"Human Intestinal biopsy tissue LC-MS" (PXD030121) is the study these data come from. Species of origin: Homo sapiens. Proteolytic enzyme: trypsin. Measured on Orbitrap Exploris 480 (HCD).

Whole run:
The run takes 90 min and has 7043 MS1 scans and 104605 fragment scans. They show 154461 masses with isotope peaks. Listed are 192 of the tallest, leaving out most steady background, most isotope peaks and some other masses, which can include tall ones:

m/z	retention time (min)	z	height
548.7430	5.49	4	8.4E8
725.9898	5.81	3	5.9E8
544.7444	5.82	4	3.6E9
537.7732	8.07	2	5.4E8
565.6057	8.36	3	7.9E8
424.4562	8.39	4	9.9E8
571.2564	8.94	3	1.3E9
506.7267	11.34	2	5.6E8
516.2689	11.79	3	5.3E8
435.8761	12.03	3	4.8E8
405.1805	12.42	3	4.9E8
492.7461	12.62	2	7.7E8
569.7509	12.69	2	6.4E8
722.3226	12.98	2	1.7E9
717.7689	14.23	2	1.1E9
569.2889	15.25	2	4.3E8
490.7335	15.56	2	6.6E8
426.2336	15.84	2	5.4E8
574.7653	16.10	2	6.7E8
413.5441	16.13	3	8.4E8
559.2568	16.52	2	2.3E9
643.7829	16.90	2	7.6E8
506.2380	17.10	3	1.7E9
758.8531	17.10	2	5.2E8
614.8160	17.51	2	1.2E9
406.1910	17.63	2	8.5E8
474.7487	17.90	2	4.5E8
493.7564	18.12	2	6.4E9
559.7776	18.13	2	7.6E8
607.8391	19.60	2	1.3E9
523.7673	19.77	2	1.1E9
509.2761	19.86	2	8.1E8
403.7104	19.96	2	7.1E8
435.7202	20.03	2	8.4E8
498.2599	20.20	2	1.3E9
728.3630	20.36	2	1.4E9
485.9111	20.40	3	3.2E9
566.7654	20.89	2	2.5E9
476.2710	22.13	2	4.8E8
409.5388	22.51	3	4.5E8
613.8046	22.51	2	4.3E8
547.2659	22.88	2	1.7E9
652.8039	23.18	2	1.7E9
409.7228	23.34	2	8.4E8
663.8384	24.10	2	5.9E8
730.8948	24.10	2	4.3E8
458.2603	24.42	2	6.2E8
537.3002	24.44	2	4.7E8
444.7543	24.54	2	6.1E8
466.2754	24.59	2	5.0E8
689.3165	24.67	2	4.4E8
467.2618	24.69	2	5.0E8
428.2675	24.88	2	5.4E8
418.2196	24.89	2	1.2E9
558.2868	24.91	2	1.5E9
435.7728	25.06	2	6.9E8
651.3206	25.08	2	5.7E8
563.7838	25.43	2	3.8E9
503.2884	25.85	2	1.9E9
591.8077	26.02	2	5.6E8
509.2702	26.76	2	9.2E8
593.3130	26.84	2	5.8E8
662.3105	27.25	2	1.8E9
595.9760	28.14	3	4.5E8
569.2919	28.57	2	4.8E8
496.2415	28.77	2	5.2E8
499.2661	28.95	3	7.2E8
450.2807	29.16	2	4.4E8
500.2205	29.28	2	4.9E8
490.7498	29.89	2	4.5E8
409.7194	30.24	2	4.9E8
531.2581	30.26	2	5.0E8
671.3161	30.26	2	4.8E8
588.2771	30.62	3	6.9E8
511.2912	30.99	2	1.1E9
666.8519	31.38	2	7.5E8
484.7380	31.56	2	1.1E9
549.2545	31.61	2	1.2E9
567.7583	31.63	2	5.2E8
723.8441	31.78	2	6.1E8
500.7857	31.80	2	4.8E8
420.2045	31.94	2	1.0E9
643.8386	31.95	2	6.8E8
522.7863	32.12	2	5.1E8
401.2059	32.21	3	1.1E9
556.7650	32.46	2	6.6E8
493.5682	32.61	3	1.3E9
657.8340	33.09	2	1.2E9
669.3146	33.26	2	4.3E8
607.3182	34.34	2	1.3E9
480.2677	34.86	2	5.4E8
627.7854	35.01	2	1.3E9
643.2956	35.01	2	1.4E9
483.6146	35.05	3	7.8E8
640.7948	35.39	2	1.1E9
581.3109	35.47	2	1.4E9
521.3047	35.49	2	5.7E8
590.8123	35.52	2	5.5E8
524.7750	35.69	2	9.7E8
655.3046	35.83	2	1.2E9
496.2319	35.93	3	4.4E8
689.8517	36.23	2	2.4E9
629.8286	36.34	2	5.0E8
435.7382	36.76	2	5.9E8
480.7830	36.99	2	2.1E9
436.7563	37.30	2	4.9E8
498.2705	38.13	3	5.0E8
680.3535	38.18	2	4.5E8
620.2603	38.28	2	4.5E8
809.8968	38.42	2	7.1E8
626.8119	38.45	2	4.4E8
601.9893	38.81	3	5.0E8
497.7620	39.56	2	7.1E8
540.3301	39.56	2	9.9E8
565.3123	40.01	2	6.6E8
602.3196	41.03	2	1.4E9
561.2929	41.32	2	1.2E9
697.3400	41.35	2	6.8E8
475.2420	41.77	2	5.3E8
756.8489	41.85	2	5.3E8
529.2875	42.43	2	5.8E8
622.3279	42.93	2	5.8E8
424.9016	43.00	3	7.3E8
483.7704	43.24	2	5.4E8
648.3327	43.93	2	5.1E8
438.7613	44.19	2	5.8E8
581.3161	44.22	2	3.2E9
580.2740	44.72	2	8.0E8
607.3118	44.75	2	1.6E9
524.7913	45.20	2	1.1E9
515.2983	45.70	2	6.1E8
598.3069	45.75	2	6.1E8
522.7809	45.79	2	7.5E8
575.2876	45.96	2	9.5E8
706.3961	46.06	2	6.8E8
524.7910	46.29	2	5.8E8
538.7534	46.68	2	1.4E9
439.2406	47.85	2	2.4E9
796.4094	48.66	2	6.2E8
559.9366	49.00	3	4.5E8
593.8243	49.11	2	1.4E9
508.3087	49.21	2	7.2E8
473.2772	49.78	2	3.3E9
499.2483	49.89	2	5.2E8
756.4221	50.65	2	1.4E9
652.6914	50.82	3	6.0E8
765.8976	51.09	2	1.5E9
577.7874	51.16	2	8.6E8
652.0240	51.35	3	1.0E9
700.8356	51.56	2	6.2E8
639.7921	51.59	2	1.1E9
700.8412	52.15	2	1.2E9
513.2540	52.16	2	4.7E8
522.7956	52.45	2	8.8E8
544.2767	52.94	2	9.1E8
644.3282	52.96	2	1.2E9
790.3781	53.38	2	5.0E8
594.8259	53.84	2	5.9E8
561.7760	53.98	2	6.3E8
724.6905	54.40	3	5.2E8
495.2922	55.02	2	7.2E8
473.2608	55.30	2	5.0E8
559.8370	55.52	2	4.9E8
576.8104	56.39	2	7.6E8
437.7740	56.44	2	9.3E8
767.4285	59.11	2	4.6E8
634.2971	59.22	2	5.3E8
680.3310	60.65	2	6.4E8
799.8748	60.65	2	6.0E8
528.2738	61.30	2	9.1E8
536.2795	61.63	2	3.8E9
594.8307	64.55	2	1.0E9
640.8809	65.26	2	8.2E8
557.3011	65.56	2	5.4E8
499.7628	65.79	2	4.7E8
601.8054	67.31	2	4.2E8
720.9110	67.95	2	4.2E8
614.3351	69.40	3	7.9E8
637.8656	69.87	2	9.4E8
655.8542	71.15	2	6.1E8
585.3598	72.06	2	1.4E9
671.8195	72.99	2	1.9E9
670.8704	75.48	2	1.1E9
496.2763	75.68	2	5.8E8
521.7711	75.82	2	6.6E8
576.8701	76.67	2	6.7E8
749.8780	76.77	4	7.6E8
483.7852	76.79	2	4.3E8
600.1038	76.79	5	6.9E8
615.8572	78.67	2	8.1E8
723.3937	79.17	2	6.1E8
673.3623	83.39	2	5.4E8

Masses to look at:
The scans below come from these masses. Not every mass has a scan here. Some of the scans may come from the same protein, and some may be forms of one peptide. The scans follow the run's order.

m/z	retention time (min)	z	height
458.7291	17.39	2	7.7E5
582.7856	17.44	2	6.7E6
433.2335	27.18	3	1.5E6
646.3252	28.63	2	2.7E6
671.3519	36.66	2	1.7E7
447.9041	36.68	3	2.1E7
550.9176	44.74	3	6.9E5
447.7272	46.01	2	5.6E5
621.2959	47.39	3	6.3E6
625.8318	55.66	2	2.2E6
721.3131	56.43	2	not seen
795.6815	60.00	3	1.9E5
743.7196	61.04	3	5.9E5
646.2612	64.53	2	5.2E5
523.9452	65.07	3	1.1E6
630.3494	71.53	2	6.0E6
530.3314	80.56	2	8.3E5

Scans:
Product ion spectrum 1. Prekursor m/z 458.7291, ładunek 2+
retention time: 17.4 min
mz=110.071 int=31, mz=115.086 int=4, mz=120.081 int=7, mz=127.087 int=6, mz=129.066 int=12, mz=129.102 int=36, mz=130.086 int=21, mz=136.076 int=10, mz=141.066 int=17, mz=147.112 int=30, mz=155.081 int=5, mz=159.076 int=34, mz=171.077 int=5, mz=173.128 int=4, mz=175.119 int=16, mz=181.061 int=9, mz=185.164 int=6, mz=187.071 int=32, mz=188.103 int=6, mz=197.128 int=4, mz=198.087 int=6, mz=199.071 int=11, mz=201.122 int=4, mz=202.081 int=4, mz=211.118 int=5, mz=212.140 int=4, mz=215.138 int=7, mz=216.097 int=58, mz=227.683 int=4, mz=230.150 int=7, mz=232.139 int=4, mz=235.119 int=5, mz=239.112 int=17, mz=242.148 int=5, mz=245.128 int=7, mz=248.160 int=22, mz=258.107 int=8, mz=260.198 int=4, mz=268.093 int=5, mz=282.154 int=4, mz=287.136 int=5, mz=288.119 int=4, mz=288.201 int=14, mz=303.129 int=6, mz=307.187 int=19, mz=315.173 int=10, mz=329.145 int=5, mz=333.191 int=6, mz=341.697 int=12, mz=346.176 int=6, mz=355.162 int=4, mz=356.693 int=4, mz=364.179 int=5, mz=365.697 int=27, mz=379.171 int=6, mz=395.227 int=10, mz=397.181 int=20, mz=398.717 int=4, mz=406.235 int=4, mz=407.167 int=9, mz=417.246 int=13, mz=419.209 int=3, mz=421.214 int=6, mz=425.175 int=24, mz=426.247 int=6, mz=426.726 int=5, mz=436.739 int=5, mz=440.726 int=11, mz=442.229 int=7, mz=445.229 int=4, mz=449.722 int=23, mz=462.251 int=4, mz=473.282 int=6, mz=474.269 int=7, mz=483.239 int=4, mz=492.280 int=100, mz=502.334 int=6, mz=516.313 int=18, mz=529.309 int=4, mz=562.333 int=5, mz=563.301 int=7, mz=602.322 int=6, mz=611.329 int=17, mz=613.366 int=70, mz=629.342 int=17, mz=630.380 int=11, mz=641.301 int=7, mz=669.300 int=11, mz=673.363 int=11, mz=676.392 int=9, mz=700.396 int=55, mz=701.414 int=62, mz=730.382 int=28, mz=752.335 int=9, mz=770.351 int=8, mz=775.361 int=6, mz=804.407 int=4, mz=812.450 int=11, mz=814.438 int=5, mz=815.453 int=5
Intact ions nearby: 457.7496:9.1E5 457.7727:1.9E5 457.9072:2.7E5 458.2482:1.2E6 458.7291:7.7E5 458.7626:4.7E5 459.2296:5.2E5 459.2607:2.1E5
Ranking:
* GETHPFTK	secure
Protein: Leukotriene A-4 hydrolase (LTA4H, P09960)
Labelled peaks:
- y1 +K, 147.112
- y2 +T, 248.160
- y3 +F, 395.227
- y4 +P, 492.280
- y5 +H, 629.342
- y5 2+, 315.173
- y6 +T, 730.382
- y6 2+, 365.697
- b2 +GE, 187.071
- b3 +T, 288.119
- b4 +H, 425.175
- b6 +PF, 669.300
- b7 +T, 770.351
- y1-H2O, 129.102
- y1-NH3, 130.086
- y2-H2O, 230.150
- y4-H2O, 474.269
- y5-H2O, 611.329
- y6-H2O 2+, 356.693
- y7-H2O 2+, 421.214
- b4-H2O, 407.167
- b7-H2O, 752.335
- a2, 159.076
- a4, 397.181
- a6, 641.301
- precursor-H2O 2+, 449.722
- internal PFT, 346.176
- Imm-H, 110.071
- Imm-F, 120.081

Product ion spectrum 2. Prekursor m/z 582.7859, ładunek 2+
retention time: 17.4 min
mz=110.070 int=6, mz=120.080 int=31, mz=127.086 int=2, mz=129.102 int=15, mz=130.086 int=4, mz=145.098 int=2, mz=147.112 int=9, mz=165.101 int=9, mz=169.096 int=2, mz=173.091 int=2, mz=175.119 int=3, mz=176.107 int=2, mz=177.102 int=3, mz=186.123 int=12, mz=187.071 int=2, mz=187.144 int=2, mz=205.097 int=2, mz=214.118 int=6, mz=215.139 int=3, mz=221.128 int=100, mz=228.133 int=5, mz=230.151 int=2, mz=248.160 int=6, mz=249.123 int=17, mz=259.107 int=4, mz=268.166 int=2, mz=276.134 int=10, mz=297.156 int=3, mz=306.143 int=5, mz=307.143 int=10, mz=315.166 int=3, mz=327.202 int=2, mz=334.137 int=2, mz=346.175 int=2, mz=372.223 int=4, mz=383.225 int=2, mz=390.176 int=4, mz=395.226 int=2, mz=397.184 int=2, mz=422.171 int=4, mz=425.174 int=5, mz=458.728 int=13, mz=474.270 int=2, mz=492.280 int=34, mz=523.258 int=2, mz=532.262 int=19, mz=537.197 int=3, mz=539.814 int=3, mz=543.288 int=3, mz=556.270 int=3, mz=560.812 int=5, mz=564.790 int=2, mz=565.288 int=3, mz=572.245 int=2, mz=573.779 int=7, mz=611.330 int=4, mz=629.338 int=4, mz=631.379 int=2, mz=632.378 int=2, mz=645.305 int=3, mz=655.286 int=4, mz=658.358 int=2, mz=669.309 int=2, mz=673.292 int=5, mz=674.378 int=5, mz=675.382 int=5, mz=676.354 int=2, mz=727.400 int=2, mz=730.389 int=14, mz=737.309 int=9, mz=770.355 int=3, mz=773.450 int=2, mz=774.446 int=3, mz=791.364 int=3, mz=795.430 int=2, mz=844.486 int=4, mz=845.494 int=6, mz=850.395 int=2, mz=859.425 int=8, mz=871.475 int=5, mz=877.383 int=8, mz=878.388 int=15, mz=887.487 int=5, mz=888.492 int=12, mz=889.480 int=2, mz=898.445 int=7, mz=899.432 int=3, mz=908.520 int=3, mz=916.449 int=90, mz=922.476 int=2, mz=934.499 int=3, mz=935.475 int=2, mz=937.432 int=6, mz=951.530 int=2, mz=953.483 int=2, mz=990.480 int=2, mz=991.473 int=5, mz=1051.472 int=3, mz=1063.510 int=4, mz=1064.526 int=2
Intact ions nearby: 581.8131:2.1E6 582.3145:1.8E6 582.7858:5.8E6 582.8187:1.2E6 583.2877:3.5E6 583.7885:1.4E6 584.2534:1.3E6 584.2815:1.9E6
Relative to scan 1, this peptide measures about 248.11 Da heavier. Recurring here: that scan's y1, y2, y3, y4, y5 and y6. Moved by the same mass: scan 1's b4 to 673.292 (b6 here).
Ranking:
* TFGETHPFTK	secure
Protein: Leukotriene A-4 hydrolase (LTA4H, P09960)
Labelled peaks:
- y1 +K, 147.112
- y2 +T, 248.160
- y3 +F, 395.226
- y4 +P, 492.280
- y5 +H, 629.338
- y6 +T, 730.389
- y7 +E, 859.425
- y8 +G, 916.449
- y8 2+, 458.728
- y9 +F, 1063.510
- y9 2+, 532.262
- b2 +TF, 249.123
- b3 +G, 306.143
- b6 +ETH, 673.292
- y1-H2O, 129.102
- y1-NH3, 130.086
- y2-H2O, 230.151
- y4-H2O, 474.270
- y5-H2O, 611.330
- y8-H2O, 898.445
- y9-H2O 2+, 523.258
- b6-H2O, 655.286
- a2, 221.128
- precursor-H2O 2+, 573.779
- internal FG-CO, 177.102
- internal GE, 187.071
- internal FG, 205.097
- internal FGE, 334.137
- internal PFT, 346.175
- internal GETH, 425.174
- Imm-H, 110.070
- Imm-F, 120.080

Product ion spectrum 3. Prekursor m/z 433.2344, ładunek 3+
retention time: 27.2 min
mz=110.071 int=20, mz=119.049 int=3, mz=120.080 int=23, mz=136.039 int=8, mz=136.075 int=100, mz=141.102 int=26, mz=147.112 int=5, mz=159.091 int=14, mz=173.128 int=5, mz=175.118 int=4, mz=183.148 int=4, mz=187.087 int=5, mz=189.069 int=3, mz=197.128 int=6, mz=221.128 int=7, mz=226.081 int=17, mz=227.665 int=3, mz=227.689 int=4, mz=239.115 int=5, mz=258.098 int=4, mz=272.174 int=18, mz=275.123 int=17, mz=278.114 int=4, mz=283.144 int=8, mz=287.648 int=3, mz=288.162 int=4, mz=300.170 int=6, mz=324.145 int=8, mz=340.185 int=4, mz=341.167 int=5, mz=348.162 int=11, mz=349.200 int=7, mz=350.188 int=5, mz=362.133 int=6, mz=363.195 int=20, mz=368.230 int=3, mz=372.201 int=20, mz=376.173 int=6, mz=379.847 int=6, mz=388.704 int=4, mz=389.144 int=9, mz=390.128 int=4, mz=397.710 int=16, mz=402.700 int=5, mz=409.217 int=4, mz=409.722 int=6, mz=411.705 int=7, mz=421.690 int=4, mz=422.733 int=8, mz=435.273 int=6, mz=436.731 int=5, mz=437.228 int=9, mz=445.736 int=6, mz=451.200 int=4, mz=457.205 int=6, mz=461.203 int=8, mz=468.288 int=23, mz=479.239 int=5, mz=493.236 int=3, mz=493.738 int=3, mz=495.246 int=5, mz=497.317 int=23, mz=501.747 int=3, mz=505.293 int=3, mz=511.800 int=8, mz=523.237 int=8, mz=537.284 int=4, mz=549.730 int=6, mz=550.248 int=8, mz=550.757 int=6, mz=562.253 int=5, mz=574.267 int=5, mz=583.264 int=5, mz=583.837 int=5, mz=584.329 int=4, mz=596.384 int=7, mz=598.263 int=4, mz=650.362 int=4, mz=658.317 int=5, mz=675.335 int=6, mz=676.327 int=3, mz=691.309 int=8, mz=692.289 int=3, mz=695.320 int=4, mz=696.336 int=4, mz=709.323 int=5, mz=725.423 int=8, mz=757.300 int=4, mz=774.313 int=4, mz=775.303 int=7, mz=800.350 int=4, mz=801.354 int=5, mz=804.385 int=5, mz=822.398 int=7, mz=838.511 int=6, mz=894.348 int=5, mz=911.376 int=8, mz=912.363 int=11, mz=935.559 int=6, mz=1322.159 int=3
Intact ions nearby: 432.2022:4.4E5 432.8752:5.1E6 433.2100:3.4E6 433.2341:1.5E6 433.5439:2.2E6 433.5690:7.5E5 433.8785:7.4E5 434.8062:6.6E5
Ranking:
* MGSSPLEVPKPR	probable
Protein: Phosphatidylinositol-3,5-bisphosphate 3-phosphatase MTMR14 (MTMR14, Q8NCE2)
Labelled peaks:
- y1 +R, 175.118
- y2 +P, 272.174
- y4 +PK, 497.317
- y5 +V, 596.384
- y6 +E, 725.423
- y7 +L, 838.511
- y8 +P, 935.559
- y8 2+, 468.288
- y9 2+ +S, 511.800
- y11 2+ +GS, 583.837
- b2 +MG, 189.069

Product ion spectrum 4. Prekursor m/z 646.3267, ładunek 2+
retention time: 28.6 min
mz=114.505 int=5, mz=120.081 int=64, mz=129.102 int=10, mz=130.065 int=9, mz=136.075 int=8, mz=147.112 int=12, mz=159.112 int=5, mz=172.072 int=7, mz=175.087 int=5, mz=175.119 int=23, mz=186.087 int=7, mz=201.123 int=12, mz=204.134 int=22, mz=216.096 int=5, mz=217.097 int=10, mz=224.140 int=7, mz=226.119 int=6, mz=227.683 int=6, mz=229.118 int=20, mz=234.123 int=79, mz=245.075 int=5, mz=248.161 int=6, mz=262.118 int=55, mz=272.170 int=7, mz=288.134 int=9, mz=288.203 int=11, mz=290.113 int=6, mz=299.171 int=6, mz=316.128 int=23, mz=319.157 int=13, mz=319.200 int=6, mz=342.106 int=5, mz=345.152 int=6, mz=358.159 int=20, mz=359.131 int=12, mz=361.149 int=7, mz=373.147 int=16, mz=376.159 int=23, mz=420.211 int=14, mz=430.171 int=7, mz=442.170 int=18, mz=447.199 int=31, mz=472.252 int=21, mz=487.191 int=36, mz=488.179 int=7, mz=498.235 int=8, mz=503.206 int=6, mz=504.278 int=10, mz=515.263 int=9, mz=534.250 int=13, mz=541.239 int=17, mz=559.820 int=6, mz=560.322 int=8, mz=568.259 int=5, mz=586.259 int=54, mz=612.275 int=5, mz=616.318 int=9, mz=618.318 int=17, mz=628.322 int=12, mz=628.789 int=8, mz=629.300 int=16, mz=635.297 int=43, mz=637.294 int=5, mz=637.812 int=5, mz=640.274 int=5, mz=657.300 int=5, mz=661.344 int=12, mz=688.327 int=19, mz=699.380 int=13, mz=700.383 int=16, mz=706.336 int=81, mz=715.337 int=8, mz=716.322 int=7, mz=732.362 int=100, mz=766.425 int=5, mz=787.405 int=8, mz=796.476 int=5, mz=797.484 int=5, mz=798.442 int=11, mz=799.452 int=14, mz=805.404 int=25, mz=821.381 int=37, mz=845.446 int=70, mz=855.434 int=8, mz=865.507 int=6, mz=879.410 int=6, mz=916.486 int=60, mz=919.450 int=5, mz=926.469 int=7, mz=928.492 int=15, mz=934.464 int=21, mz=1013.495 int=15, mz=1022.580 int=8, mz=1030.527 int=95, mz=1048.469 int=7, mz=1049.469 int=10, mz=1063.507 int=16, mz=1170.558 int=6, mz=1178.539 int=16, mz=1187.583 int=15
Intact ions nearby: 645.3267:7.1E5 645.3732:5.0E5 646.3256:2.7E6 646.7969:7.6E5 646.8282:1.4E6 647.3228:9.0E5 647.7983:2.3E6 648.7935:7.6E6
Ranking:
* NFNAINNSEIR	probable
Protein: Leukotriene A-4 hydrolase (LTA4H, P09960)
Labelled peaks:
- y1 +R, 175.119
- y2 +I, 288.203
- y4 +SE, 504.278
- y5 +N, 618.318
- y6 +N, 732.362
- y7 +I, 845.446
- y8 +A, 916.486
- y9 +N, 1030.527
- b2 +NF, 262.118
- b3 +N, 376.159
- b4 +A, 447.199
- y6-NH3, 715.337
- y9-NH3, 1013.495
- b3-NH3, 359.131
- b4-NH3, 430.171
- b6-NH3, 657.300
- a2, 234.123
- precursor-NH3 2+, 637.812
- internal NA, 186.087
- internal NAI, 299.171
- Imm-F, 120.081

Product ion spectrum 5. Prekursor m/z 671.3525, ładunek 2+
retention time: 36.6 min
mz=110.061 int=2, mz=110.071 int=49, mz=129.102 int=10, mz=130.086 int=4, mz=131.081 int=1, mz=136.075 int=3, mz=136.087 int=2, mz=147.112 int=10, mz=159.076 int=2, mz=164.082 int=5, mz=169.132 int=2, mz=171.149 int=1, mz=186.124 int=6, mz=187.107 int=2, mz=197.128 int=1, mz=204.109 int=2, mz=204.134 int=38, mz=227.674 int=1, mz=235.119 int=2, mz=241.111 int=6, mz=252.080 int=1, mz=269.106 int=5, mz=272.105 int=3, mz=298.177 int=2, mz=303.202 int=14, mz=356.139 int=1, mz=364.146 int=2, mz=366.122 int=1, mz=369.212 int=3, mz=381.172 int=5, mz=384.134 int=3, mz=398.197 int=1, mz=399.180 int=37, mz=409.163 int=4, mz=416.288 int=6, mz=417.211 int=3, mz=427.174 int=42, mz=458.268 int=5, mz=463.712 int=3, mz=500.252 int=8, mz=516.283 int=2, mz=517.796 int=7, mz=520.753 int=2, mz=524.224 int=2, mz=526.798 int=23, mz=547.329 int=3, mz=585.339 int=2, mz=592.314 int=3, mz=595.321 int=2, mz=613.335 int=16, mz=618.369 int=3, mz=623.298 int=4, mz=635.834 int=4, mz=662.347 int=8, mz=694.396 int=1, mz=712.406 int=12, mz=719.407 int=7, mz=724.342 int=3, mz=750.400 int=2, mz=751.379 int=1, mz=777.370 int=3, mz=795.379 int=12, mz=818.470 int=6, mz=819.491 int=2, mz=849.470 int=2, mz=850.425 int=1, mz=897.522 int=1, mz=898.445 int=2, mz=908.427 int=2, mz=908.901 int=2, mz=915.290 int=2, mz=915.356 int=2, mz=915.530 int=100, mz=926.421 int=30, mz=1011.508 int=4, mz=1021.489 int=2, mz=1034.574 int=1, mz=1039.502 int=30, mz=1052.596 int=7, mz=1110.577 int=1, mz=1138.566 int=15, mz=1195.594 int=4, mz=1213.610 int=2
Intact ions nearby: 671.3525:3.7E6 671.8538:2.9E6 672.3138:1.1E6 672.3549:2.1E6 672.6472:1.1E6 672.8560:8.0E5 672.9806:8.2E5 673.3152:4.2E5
Ranking:
* ASMHPVTAMLVGK	secure
Protein: Leukotriene A-4 hydrolase (LTA4H, P09960)
Labelled peaks:
- y1 +K, 147.112
- y2 +G, 204.134
- y3 +V, 303.202
- y4 +L, 416.288
- y5 +M, 547.329
- y6 +A, 618.369
- y7 +T, 719.407
- y8 +V, 818.470
- y9 +P, 915.530
- y9 2+, 458.268
- y10 +H, 1052.596
- y10 2+, 526.798
- y11 2+ +M, 592.314
- y12 2+ +S, 635.834
- b2 +AS, 159.076
- b4 +MH, 427.174
- b5 +P, 524.224
- b6 +V, 623.298
- b7 +T, 724.342
- b8 +A, 795.379
- b8 2+, 398.197
- b9 +M, 926.421
- b9 2+, 463.712
- b10 +L, 1039.502
- b11 +V, 1138.566
- b12 +G, 1195.594
- y1-H2O, 129.102
- y1-NH3, 130.086
- y2-H2O, 186.124
- y2-NH3, 187.107
- y9-H2O, 897.522
- y10-H2O, 1034.574
- y10-H2O 2+, 517.796
- b3-H2O, 272.105
- b4-H2O, 409.163
- b8-H2O, 777.370
- b10-H2O, 1021.489
- a2, 131.081
- a4, 399.180
- a10, 1011.508
- a11, 1110.577
- precursor-H2O 2+, 662.347
- internal PV-CO, 169.132
- internal PV, 197.128
- internal HP, 235.119
- internal MH-CO, 241.111
- internal MH, 269.106
- internal PVT, 298.177
- internal SMH, 356.139
- internal PVTA, 369.212
- internal PVTAM, 500.252
- internal PVTAML, 613.335
- Imm-H, 110.071

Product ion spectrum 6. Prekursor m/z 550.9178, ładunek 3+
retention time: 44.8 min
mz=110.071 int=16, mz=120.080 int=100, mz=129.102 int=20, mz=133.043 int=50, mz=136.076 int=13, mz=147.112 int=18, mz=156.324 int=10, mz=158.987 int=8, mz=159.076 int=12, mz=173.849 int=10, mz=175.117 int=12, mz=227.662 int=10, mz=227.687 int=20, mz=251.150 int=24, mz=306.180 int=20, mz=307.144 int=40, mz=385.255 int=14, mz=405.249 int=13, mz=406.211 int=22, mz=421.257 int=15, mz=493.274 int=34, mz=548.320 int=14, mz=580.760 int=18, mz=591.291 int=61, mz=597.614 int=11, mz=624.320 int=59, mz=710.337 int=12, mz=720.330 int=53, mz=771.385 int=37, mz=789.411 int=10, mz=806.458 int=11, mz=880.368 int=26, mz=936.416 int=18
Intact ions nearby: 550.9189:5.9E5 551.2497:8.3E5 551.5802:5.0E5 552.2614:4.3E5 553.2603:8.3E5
Ranking:
* LHLEMFC(+57.02)EGQVC(+57.02)K	secure
Protein: Retinoid-binding protein 7 (RBP7, Q96R05)
Labelled peaks:
- y1 +K, 147.112
- y2 +C(+57.02), 307.144
- y3 +V, 406.211
- y5 +GQ, 591.291
- y6 +E, 720.330
- y7 +C(+57.02), 880.368
- b2 +LH, 251.150
- b4 +LE, 493.274
- b5 +M, 624.320
- b6 +F, 771.385
- y1-H2O, 129.102
- Imm-H, 110.071
- Imm-F, 120.080
- Imm-C(cam), 133.043

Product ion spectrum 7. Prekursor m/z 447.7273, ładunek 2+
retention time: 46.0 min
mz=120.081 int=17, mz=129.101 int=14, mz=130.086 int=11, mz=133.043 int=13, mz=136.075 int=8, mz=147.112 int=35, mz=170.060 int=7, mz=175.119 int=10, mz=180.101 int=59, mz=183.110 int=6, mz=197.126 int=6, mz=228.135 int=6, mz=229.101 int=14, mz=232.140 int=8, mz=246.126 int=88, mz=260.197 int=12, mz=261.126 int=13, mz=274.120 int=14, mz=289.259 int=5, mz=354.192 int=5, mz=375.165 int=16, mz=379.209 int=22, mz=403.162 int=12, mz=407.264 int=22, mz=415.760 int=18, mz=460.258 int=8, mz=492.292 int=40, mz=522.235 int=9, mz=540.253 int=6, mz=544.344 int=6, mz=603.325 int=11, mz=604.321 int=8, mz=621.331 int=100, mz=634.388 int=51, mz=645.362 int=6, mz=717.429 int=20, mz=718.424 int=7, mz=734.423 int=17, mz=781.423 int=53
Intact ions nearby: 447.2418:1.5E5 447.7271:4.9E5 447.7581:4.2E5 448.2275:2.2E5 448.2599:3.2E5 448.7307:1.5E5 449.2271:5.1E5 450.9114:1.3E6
Ranking:
* C(+57.02)LELFGR	secure
Protein: Phosphatidylinositol-3,5-bisphosphate 3-phosphatase MTMR14 (MTMR14, Q8NCE2)
Labelled peaks:
- y1 +R, 175.119
- y2 +G, 232.140
- y3 +F, 379.209
- y4 +L, 492.292
- y5 +E, 621.331
- y6 +L, 734.423
- b2 +C(+57.02)L, 274.120
- b3 +E, 403.162
- y5-H2O, 603.325
- a1, 133.043
- a2, 246.126
- a3, 375.165
- Imm-F, 120.081

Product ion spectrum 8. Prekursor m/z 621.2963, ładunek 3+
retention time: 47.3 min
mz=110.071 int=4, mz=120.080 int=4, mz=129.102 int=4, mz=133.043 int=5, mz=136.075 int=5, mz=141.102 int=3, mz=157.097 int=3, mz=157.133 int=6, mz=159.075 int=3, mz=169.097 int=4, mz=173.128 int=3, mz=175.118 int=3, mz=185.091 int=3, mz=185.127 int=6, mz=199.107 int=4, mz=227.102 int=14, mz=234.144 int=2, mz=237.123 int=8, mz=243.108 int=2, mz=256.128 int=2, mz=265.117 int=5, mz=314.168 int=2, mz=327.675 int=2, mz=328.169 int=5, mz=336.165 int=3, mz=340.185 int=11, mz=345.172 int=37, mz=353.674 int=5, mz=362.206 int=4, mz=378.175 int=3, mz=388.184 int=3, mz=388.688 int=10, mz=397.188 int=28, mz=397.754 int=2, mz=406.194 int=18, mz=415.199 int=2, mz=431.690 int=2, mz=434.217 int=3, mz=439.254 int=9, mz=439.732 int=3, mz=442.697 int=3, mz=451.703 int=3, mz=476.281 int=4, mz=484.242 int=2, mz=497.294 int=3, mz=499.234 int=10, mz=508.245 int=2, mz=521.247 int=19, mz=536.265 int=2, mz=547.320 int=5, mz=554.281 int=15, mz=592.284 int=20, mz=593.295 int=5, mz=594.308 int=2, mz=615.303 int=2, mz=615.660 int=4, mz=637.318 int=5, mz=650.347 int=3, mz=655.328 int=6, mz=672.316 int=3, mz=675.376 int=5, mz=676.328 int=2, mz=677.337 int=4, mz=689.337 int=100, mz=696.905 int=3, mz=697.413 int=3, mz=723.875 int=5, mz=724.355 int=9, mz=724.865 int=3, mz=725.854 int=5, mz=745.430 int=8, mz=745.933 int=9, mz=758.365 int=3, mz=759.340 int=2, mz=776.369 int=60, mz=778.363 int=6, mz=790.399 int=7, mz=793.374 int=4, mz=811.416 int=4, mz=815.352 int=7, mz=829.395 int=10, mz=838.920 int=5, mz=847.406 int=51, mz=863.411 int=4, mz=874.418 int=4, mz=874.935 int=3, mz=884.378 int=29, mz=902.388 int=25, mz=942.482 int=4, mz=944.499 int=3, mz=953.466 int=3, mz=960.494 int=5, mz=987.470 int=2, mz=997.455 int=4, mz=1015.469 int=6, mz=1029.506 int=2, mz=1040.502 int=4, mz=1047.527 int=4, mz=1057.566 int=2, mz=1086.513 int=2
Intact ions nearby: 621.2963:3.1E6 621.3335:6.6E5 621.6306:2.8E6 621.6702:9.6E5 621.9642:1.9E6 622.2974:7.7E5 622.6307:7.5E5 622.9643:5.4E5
Ranking:
* PEIVDTC(+57.02)SLASPASVC(+57.02)R	secure
Protein: Leukotriene A-4 hydrolase (LTA4H, P09960)
Labelled peaks:
- y1 +R, 175.118
- y3 +VC(+57.02), 434.217
- y4 +S, 521.247
- y5 +A, 592.284
- y6 +P, 689.337
- y6 2+, 345.172
- y7 +S, 776.369
- y7 2+, 388.688
- y8 +A, 847.406
- y9 +L, 960.494
- y10 +S, 1047.527
- b2 +PE, 227.102
- b3 +I, 340.185
- b4 +V, 439.254
- b5 +D, 554.281
- b6 +T, 655.328
- b7 +C(+57.02), 815.352
- b8 +S, 902.388
- b9 +L, 1015.469
- b10 +A, 1086.513
- y6-NH3, 672.316
- y6-H2O 2+, 336.165
- y7-H2O, 758.365
- y7-NH3, 759.340
- y8-H2O, 829.395
- y8-H2O 2+, 415.199
- y9-H2O, 942.482
- y10-H2O, 1029.506
- b5-H2O, 536.265
- b6-H2O, 637.318
- b8-H2O, 884.378
- b9-H2O, 997.455
- a2, 199.107
- internal PA-CO, 141.102
- internal SP-CO, 157.097
- internal LA-CO, 157.133
- internal AS, 159.075
- internal PA, 169.097
- internal SP, 185.091
- internal LA, 185.127
- internal ASP, 256.128
- Imm-C(cam), 133.043

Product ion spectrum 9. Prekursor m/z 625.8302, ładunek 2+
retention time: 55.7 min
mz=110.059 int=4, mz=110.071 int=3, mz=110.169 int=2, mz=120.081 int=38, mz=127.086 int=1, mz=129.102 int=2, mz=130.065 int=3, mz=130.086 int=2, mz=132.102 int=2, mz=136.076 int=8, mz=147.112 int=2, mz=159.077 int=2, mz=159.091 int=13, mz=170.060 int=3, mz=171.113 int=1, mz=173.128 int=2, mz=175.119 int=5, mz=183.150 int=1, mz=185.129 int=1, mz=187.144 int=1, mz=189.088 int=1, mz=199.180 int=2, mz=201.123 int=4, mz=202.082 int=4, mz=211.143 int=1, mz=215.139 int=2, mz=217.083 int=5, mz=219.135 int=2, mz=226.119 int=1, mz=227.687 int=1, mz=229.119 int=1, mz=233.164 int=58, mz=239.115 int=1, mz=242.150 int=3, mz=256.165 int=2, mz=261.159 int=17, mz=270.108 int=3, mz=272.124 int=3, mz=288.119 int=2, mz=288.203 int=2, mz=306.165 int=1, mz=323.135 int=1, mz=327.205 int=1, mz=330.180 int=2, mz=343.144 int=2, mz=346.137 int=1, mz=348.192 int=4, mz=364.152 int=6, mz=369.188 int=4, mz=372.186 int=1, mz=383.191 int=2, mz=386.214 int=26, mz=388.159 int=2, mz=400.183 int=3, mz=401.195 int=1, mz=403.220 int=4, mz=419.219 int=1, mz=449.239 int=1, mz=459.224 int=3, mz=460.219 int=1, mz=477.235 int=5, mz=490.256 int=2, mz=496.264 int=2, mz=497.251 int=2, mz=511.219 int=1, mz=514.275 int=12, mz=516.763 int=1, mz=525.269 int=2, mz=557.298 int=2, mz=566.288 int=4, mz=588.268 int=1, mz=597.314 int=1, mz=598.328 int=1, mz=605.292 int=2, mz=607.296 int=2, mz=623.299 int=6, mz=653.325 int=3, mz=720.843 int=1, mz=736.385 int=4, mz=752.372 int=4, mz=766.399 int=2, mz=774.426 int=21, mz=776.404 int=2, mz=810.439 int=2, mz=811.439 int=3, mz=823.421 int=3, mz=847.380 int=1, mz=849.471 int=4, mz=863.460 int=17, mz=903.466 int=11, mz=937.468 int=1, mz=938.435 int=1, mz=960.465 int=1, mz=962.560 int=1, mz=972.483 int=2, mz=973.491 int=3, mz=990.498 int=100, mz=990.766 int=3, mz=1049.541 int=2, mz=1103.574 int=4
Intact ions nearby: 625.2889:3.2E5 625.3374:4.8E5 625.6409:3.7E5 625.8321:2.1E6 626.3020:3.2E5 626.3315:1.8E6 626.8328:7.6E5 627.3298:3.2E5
Ranking:
* FISEFLQPNR	secure
Protein: 2'-5'-oligoadenylate synthase 3 (OAS3, Q9Y6K5)
Labelled peaks:
- y1 +R, 175.119
- y3 +PN, 386.214
- y4 +Q, 514.275
- y6 +FL, 774.426
- y7 +E, 903.466
- y8 +S, 990.498
- y9 +I, 1103.574
- b2 +FI, 261.159
- b3 +S, 348.192
- b4 +E, 477.235
- y3-NH3, 369.188
- y4-H2O, 496.264
- y4-NH3, 497.251
- y8-H2O, 972.483
- b3-H2O, 330.180
- b4-H2O, 459.224
- a2, 233.164
- a4, 449.239
- internal IS-CO, 173.128
- internal SE-CO, 189.088
- internal IS, 201.123
- internal SE, 217.083
- internal QP, 226.119
- internal LQ, 242.150
- internal SEF-H2O, 346.137
- internal SEF, 364.152
- Imm-F, 120.081

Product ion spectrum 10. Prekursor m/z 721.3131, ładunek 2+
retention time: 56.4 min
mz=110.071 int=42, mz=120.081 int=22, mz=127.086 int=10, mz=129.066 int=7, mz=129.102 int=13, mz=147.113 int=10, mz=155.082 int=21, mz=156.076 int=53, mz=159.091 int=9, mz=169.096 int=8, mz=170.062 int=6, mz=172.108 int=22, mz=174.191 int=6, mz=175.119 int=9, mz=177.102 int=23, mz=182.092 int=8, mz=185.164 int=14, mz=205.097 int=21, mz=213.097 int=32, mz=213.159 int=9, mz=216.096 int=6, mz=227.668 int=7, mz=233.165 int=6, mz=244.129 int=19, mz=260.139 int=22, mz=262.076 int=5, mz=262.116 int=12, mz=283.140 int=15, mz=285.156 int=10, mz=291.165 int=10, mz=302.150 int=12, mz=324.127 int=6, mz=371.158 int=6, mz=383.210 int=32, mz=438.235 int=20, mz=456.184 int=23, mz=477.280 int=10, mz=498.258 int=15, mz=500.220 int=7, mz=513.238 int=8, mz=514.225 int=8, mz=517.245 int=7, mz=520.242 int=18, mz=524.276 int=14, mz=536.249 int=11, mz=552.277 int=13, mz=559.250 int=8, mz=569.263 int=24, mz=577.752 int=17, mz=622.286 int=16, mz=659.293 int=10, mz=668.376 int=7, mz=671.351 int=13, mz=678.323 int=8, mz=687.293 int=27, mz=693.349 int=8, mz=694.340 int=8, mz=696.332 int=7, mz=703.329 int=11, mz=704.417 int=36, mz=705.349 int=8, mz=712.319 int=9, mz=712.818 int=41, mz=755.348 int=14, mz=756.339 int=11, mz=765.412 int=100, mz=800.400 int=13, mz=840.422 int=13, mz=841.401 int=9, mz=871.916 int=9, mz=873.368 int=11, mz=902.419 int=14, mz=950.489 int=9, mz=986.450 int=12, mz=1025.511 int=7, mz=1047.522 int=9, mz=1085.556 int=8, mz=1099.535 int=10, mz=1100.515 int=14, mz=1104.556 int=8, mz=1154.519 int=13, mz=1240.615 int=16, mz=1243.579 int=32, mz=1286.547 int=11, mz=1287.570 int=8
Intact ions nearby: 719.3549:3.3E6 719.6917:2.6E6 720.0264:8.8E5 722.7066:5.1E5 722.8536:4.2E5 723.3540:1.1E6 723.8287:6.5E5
Ranking:
* TWDHFWLNEGH	secure
Protein: Leukotriene A-4 hydrolase (LTA4H, P09960)
Labelled peaks:
- y1 +H, 156.076
- y2 +G, 213.097
- y4 +NE, 456.184
- y5 +L, 569.263
- y6 +W, 755.348
- y7 +F, 902.419
- y8 2+ +H, 520.242
- y9 +D, 1154.519
- y9 2+, 577.752
- b5, 687.293
- b6 +W, 873.368
- b7 +L, 986.450
- b8 +N, 1100.515
- b10 +EG, 1286.547
- y3-H2O, 324.127
- a2, 260.139
- a5, 659.293
- precursor-H2O 2+, 712.319
- precursor-NH3 2+, 712.818
- Imm-H, 110.071
- Imm-F, 120.081
- Imm-W, 159.091

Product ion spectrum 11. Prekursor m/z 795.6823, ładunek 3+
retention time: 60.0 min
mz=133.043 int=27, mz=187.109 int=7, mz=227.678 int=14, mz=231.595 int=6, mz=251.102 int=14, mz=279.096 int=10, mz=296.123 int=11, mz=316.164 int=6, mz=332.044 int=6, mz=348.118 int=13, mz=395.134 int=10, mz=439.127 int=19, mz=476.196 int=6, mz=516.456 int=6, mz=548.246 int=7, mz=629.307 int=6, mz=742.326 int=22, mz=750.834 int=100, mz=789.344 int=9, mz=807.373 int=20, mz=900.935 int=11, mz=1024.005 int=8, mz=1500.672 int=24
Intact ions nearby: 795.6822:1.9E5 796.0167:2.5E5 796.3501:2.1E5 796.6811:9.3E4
Ranking:
* DYC(+57.02)FSVIPNTNGDIC(+57.02)GHYPR	probable
Protein: Phosphatidylinositol-3,5-bisphosphate 3-phosphatase MTMR14 (MTMR14, Q8NCE2)
Labelled peaks:
- y5, 629.307
- y6 +C(+57.02), 789.344
- y13, 1500.672
- y13 2+, 750.834
- y14 2+ +I, 807.373
- b2 +DY, 279.096
- b3 +C(+57.02), 439.127
- y13-NH3 2+, 742.326
- a2, 251.102
- internal SV, 187.109
- internal C(+57.02)FS, 395.134
- Imm-C(cam), 133.043

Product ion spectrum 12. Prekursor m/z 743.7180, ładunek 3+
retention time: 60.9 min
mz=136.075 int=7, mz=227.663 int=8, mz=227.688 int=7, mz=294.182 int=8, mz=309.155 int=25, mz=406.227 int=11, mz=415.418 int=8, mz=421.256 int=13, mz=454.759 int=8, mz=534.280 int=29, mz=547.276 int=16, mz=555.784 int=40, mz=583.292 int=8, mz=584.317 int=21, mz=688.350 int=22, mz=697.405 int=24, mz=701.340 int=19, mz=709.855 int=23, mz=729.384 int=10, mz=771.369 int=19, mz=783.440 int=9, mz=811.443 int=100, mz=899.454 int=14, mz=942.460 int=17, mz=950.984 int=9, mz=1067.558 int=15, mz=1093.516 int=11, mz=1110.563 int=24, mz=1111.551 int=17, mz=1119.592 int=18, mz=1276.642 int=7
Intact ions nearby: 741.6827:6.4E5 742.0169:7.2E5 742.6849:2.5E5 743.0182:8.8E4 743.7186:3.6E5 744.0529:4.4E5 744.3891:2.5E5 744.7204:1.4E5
Ranking:
* VAIHYINPPNPAK(+43.01)DNFTFK	probable
Protein: mRNA export factor RAE1 (RAE1, P78406)
Labelled peaks:
- y2 +FK, 294.182
- y6, 771.369
- y7 +K(+43.01), 942.460
- y9 +PA, 1110.563
- y9 2+, 555.784
- y12 2+ +PPN, 709.855
- b4, 421.256
- b5 +Y, 584.317
- b6 +I, 697.405
- b7 +N, 811.443
- b7 2+, 406.227
- b8 2+ +P, 454.759
- b10 +PN, 1119.592
- y9-NH3, 1093.516
- y9-NH3 2+, 547.276
- y12-NH3 2+, 701.340
- internal NPP, 309.155
- Imm-Y, 136.075

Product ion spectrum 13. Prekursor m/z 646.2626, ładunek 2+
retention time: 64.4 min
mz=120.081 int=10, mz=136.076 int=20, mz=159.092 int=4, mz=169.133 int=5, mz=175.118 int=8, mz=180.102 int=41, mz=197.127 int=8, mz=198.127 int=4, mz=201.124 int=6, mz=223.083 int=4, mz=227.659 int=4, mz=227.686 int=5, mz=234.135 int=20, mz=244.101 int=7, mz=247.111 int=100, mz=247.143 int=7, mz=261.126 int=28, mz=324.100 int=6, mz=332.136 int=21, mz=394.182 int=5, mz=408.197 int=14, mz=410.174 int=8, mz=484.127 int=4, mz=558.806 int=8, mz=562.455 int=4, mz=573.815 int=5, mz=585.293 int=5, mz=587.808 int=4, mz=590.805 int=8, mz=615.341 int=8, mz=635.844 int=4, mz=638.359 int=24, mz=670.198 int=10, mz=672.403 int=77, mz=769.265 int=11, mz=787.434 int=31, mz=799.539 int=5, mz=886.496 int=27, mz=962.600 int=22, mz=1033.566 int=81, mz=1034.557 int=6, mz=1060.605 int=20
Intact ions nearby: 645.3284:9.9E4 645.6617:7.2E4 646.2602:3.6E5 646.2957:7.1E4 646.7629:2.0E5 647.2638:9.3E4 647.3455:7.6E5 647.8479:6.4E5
Ranking:
* C(+57.02)YC(+57.02)ADVIYPM	secure
Protein: mRNA export factor RAE1 (RAE1, P78406)
Labelled peaks:
- y2 +PM, 247.111
- y3 +Y, 410.174
- b2 +C(+57.02)Y, 324.100
- b3 +C(+57.02), 484.127
- b5 +AD, 670.198
- b6 +V, 769.265
- Imm-Y, 136.076

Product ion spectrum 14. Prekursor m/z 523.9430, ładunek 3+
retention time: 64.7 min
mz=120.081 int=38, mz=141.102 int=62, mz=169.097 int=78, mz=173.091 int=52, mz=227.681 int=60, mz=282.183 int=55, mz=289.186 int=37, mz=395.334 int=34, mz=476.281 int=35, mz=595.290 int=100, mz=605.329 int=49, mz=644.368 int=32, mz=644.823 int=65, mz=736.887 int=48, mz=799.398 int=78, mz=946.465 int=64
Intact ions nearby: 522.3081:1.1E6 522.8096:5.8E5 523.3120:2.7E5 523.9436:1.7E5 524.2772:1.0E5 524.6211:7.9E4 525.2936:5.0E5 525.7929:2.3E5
Ranking:
* PALVGWFGHELSTR	secure
Protein: Kynureninase (KYNU, Q16719)
Labelled peaks:
- y4, 476.281
- y5 +E, 605.329
- y7 +GH, 799.398
- y8 +F, 946.465
- y10 2+ +GW, 595.290
- y11 2+ +V, 644.823
- y13 2+ +AL, 736.887
- b2 +PA, 169.097
- b3 +L, 282.183
- a2, 141.102
- Imm-F, 120.081

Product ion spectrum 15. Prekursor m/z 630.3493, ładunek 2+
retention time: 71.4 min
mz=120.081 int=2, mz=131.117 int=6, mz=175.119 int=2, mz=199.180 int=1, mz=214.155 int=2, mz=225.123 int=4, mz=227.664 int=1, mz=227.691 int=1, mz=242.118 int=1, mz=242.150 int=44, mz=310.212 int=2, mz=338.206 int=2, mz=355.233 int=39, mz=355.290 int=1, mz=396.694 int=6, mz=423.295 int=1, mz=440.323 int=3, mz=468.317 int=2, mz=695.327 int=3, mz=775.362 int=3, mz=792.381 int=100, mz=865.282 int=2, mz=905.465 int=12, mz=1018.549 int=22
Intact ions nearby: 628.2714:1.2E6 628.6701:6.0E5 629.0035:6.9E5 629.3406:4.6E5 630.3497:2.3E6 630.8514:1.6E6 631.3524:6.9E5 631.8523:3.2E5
Ranking:
* LQLIPGVC(+57.02)GFR	secure
Protein: Kynureninase (KYNU, Q16719)
Labelled peaks:
- y1 +R, 175.119
- y6, 695.327
- y7 +P, 792.381
- y7 2+, 396.694
- y8 +I, 905.465
- y9 +L, 1018.549
- b2 +LQ, 242.150
- b3 +L, 355.233
- b4 +I, 468.317
- y7-NH3, 775.362
- b2-NH3, 225.123
- b3-NH3, 338.206
- a2, 214.155
- a4, 440.323
- Imm-F, 120.081

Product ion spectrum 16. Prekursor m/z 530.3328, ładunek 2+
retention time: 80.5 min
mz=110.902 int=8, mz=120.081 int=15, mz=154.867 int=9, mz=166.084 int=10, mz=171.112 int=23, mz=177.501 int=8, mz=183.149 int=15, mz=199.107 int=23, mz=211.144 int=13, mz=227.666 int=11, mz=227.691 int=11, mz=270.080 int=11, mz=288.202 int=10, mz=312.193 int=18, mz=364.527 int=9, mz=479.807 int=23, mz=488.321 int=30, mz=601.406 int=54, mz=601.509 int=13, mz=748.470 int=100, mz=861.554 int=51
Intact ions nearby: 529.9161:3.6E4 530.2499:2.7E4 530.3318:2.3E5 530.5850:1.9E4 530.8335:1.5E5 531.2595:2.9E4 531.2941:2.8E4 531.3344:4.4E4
Ranking:
* TPLFISLLR	secure
Protein: Phosphatidylinositol-3,5-bisphosphate 3-phosphatase MTMR14 (MTMR14, Q8NCE2)
Labelled peaks:
- y2 +LR, 288.202
- y4 +SL, 488.321
- y5 +I, 601.406
- y6 +F, 748.470
- y7 +L, 861.554
- y8 2+ +P, 479.807
- b2 +TP, 199.107
- b3 +L, 312.193
- a2, 171.112
- internal PL-CO, 183.149
- internal PL, 211.144
- Imm-F, 120.081

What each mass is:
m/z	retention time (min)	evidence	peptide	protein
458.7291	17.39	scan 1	GETHPFTK	LTA4H
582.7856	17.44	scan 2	TFGETHPFTK	LTA4H
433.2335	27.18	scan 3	MGSSPLEVPKPR	MTMR14
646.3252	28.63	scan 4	NFNAINNSEIR	LTA4H
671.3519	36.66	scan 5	ASMHPVTAMLVGK	LTA4H
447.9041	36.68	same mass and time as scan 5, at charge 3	ASMHPVTAMLVGK	LTA4H
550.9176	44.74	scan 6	LHLEMFC(+57.02)EGQVC(+57.02)K	RBP7
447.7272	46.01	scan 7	C(+57.02)LELFGR	MTMR14
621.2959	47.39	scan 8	PEIVDTC(+57.02)SLASPASVC(+57.02)R	LTA4H
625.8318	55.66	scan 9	FISEFLQPNR	OAS3
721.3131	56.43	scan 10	TWDHFWLNEGH	LTA4H
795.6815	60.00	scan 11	DYC(+57.02)FSVIPNTNGDIC(+57.02)GHYPR	MTMR14
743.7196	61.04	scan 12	VAIHYINPPNPAK(+43.01)DNFTFK	RAE1
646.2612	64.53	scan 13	C(+57.02)YC(+57.02)ADVIYPM	RAE1
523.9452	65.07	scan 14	PALVGWFGHELSTR	KYNU
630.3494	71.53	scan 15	LQLIPGVC(+57.02)GFR	KYNU
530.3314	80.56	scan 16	TPLFISLLR	MTMR14

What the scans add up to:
- Scans 1, 2, 4, 5, 8 and 10: 6 peptides of Leukotriene A-4 hydrolase (LTA4H, P09960). These scans cover residues 2-18, 311-321, 356-365, 526-536 and 594-606 of its 611 residues.
- Scans 3, 7, 11 and 16: 4 peptides of Phosphatidylinositol-3,5-bisphosphate 3-phosphatase MTMR14 (MTMR14, Q8NCE2). These scans cover residues 61-87, 337-345 and 527-538 of its 650 residues.
- Scans 12 and 13: 2 peptides of mRNA export factor RAE1 (RAE1, P78406). These scans cover residues 173-182 and 240-258 of its 368 residues.
- Scans 14 and 15: 2 peptides of Kynureninase (KYNU, Q16719). These scans cover residues 300-313 and 320-330 of its 465 residues.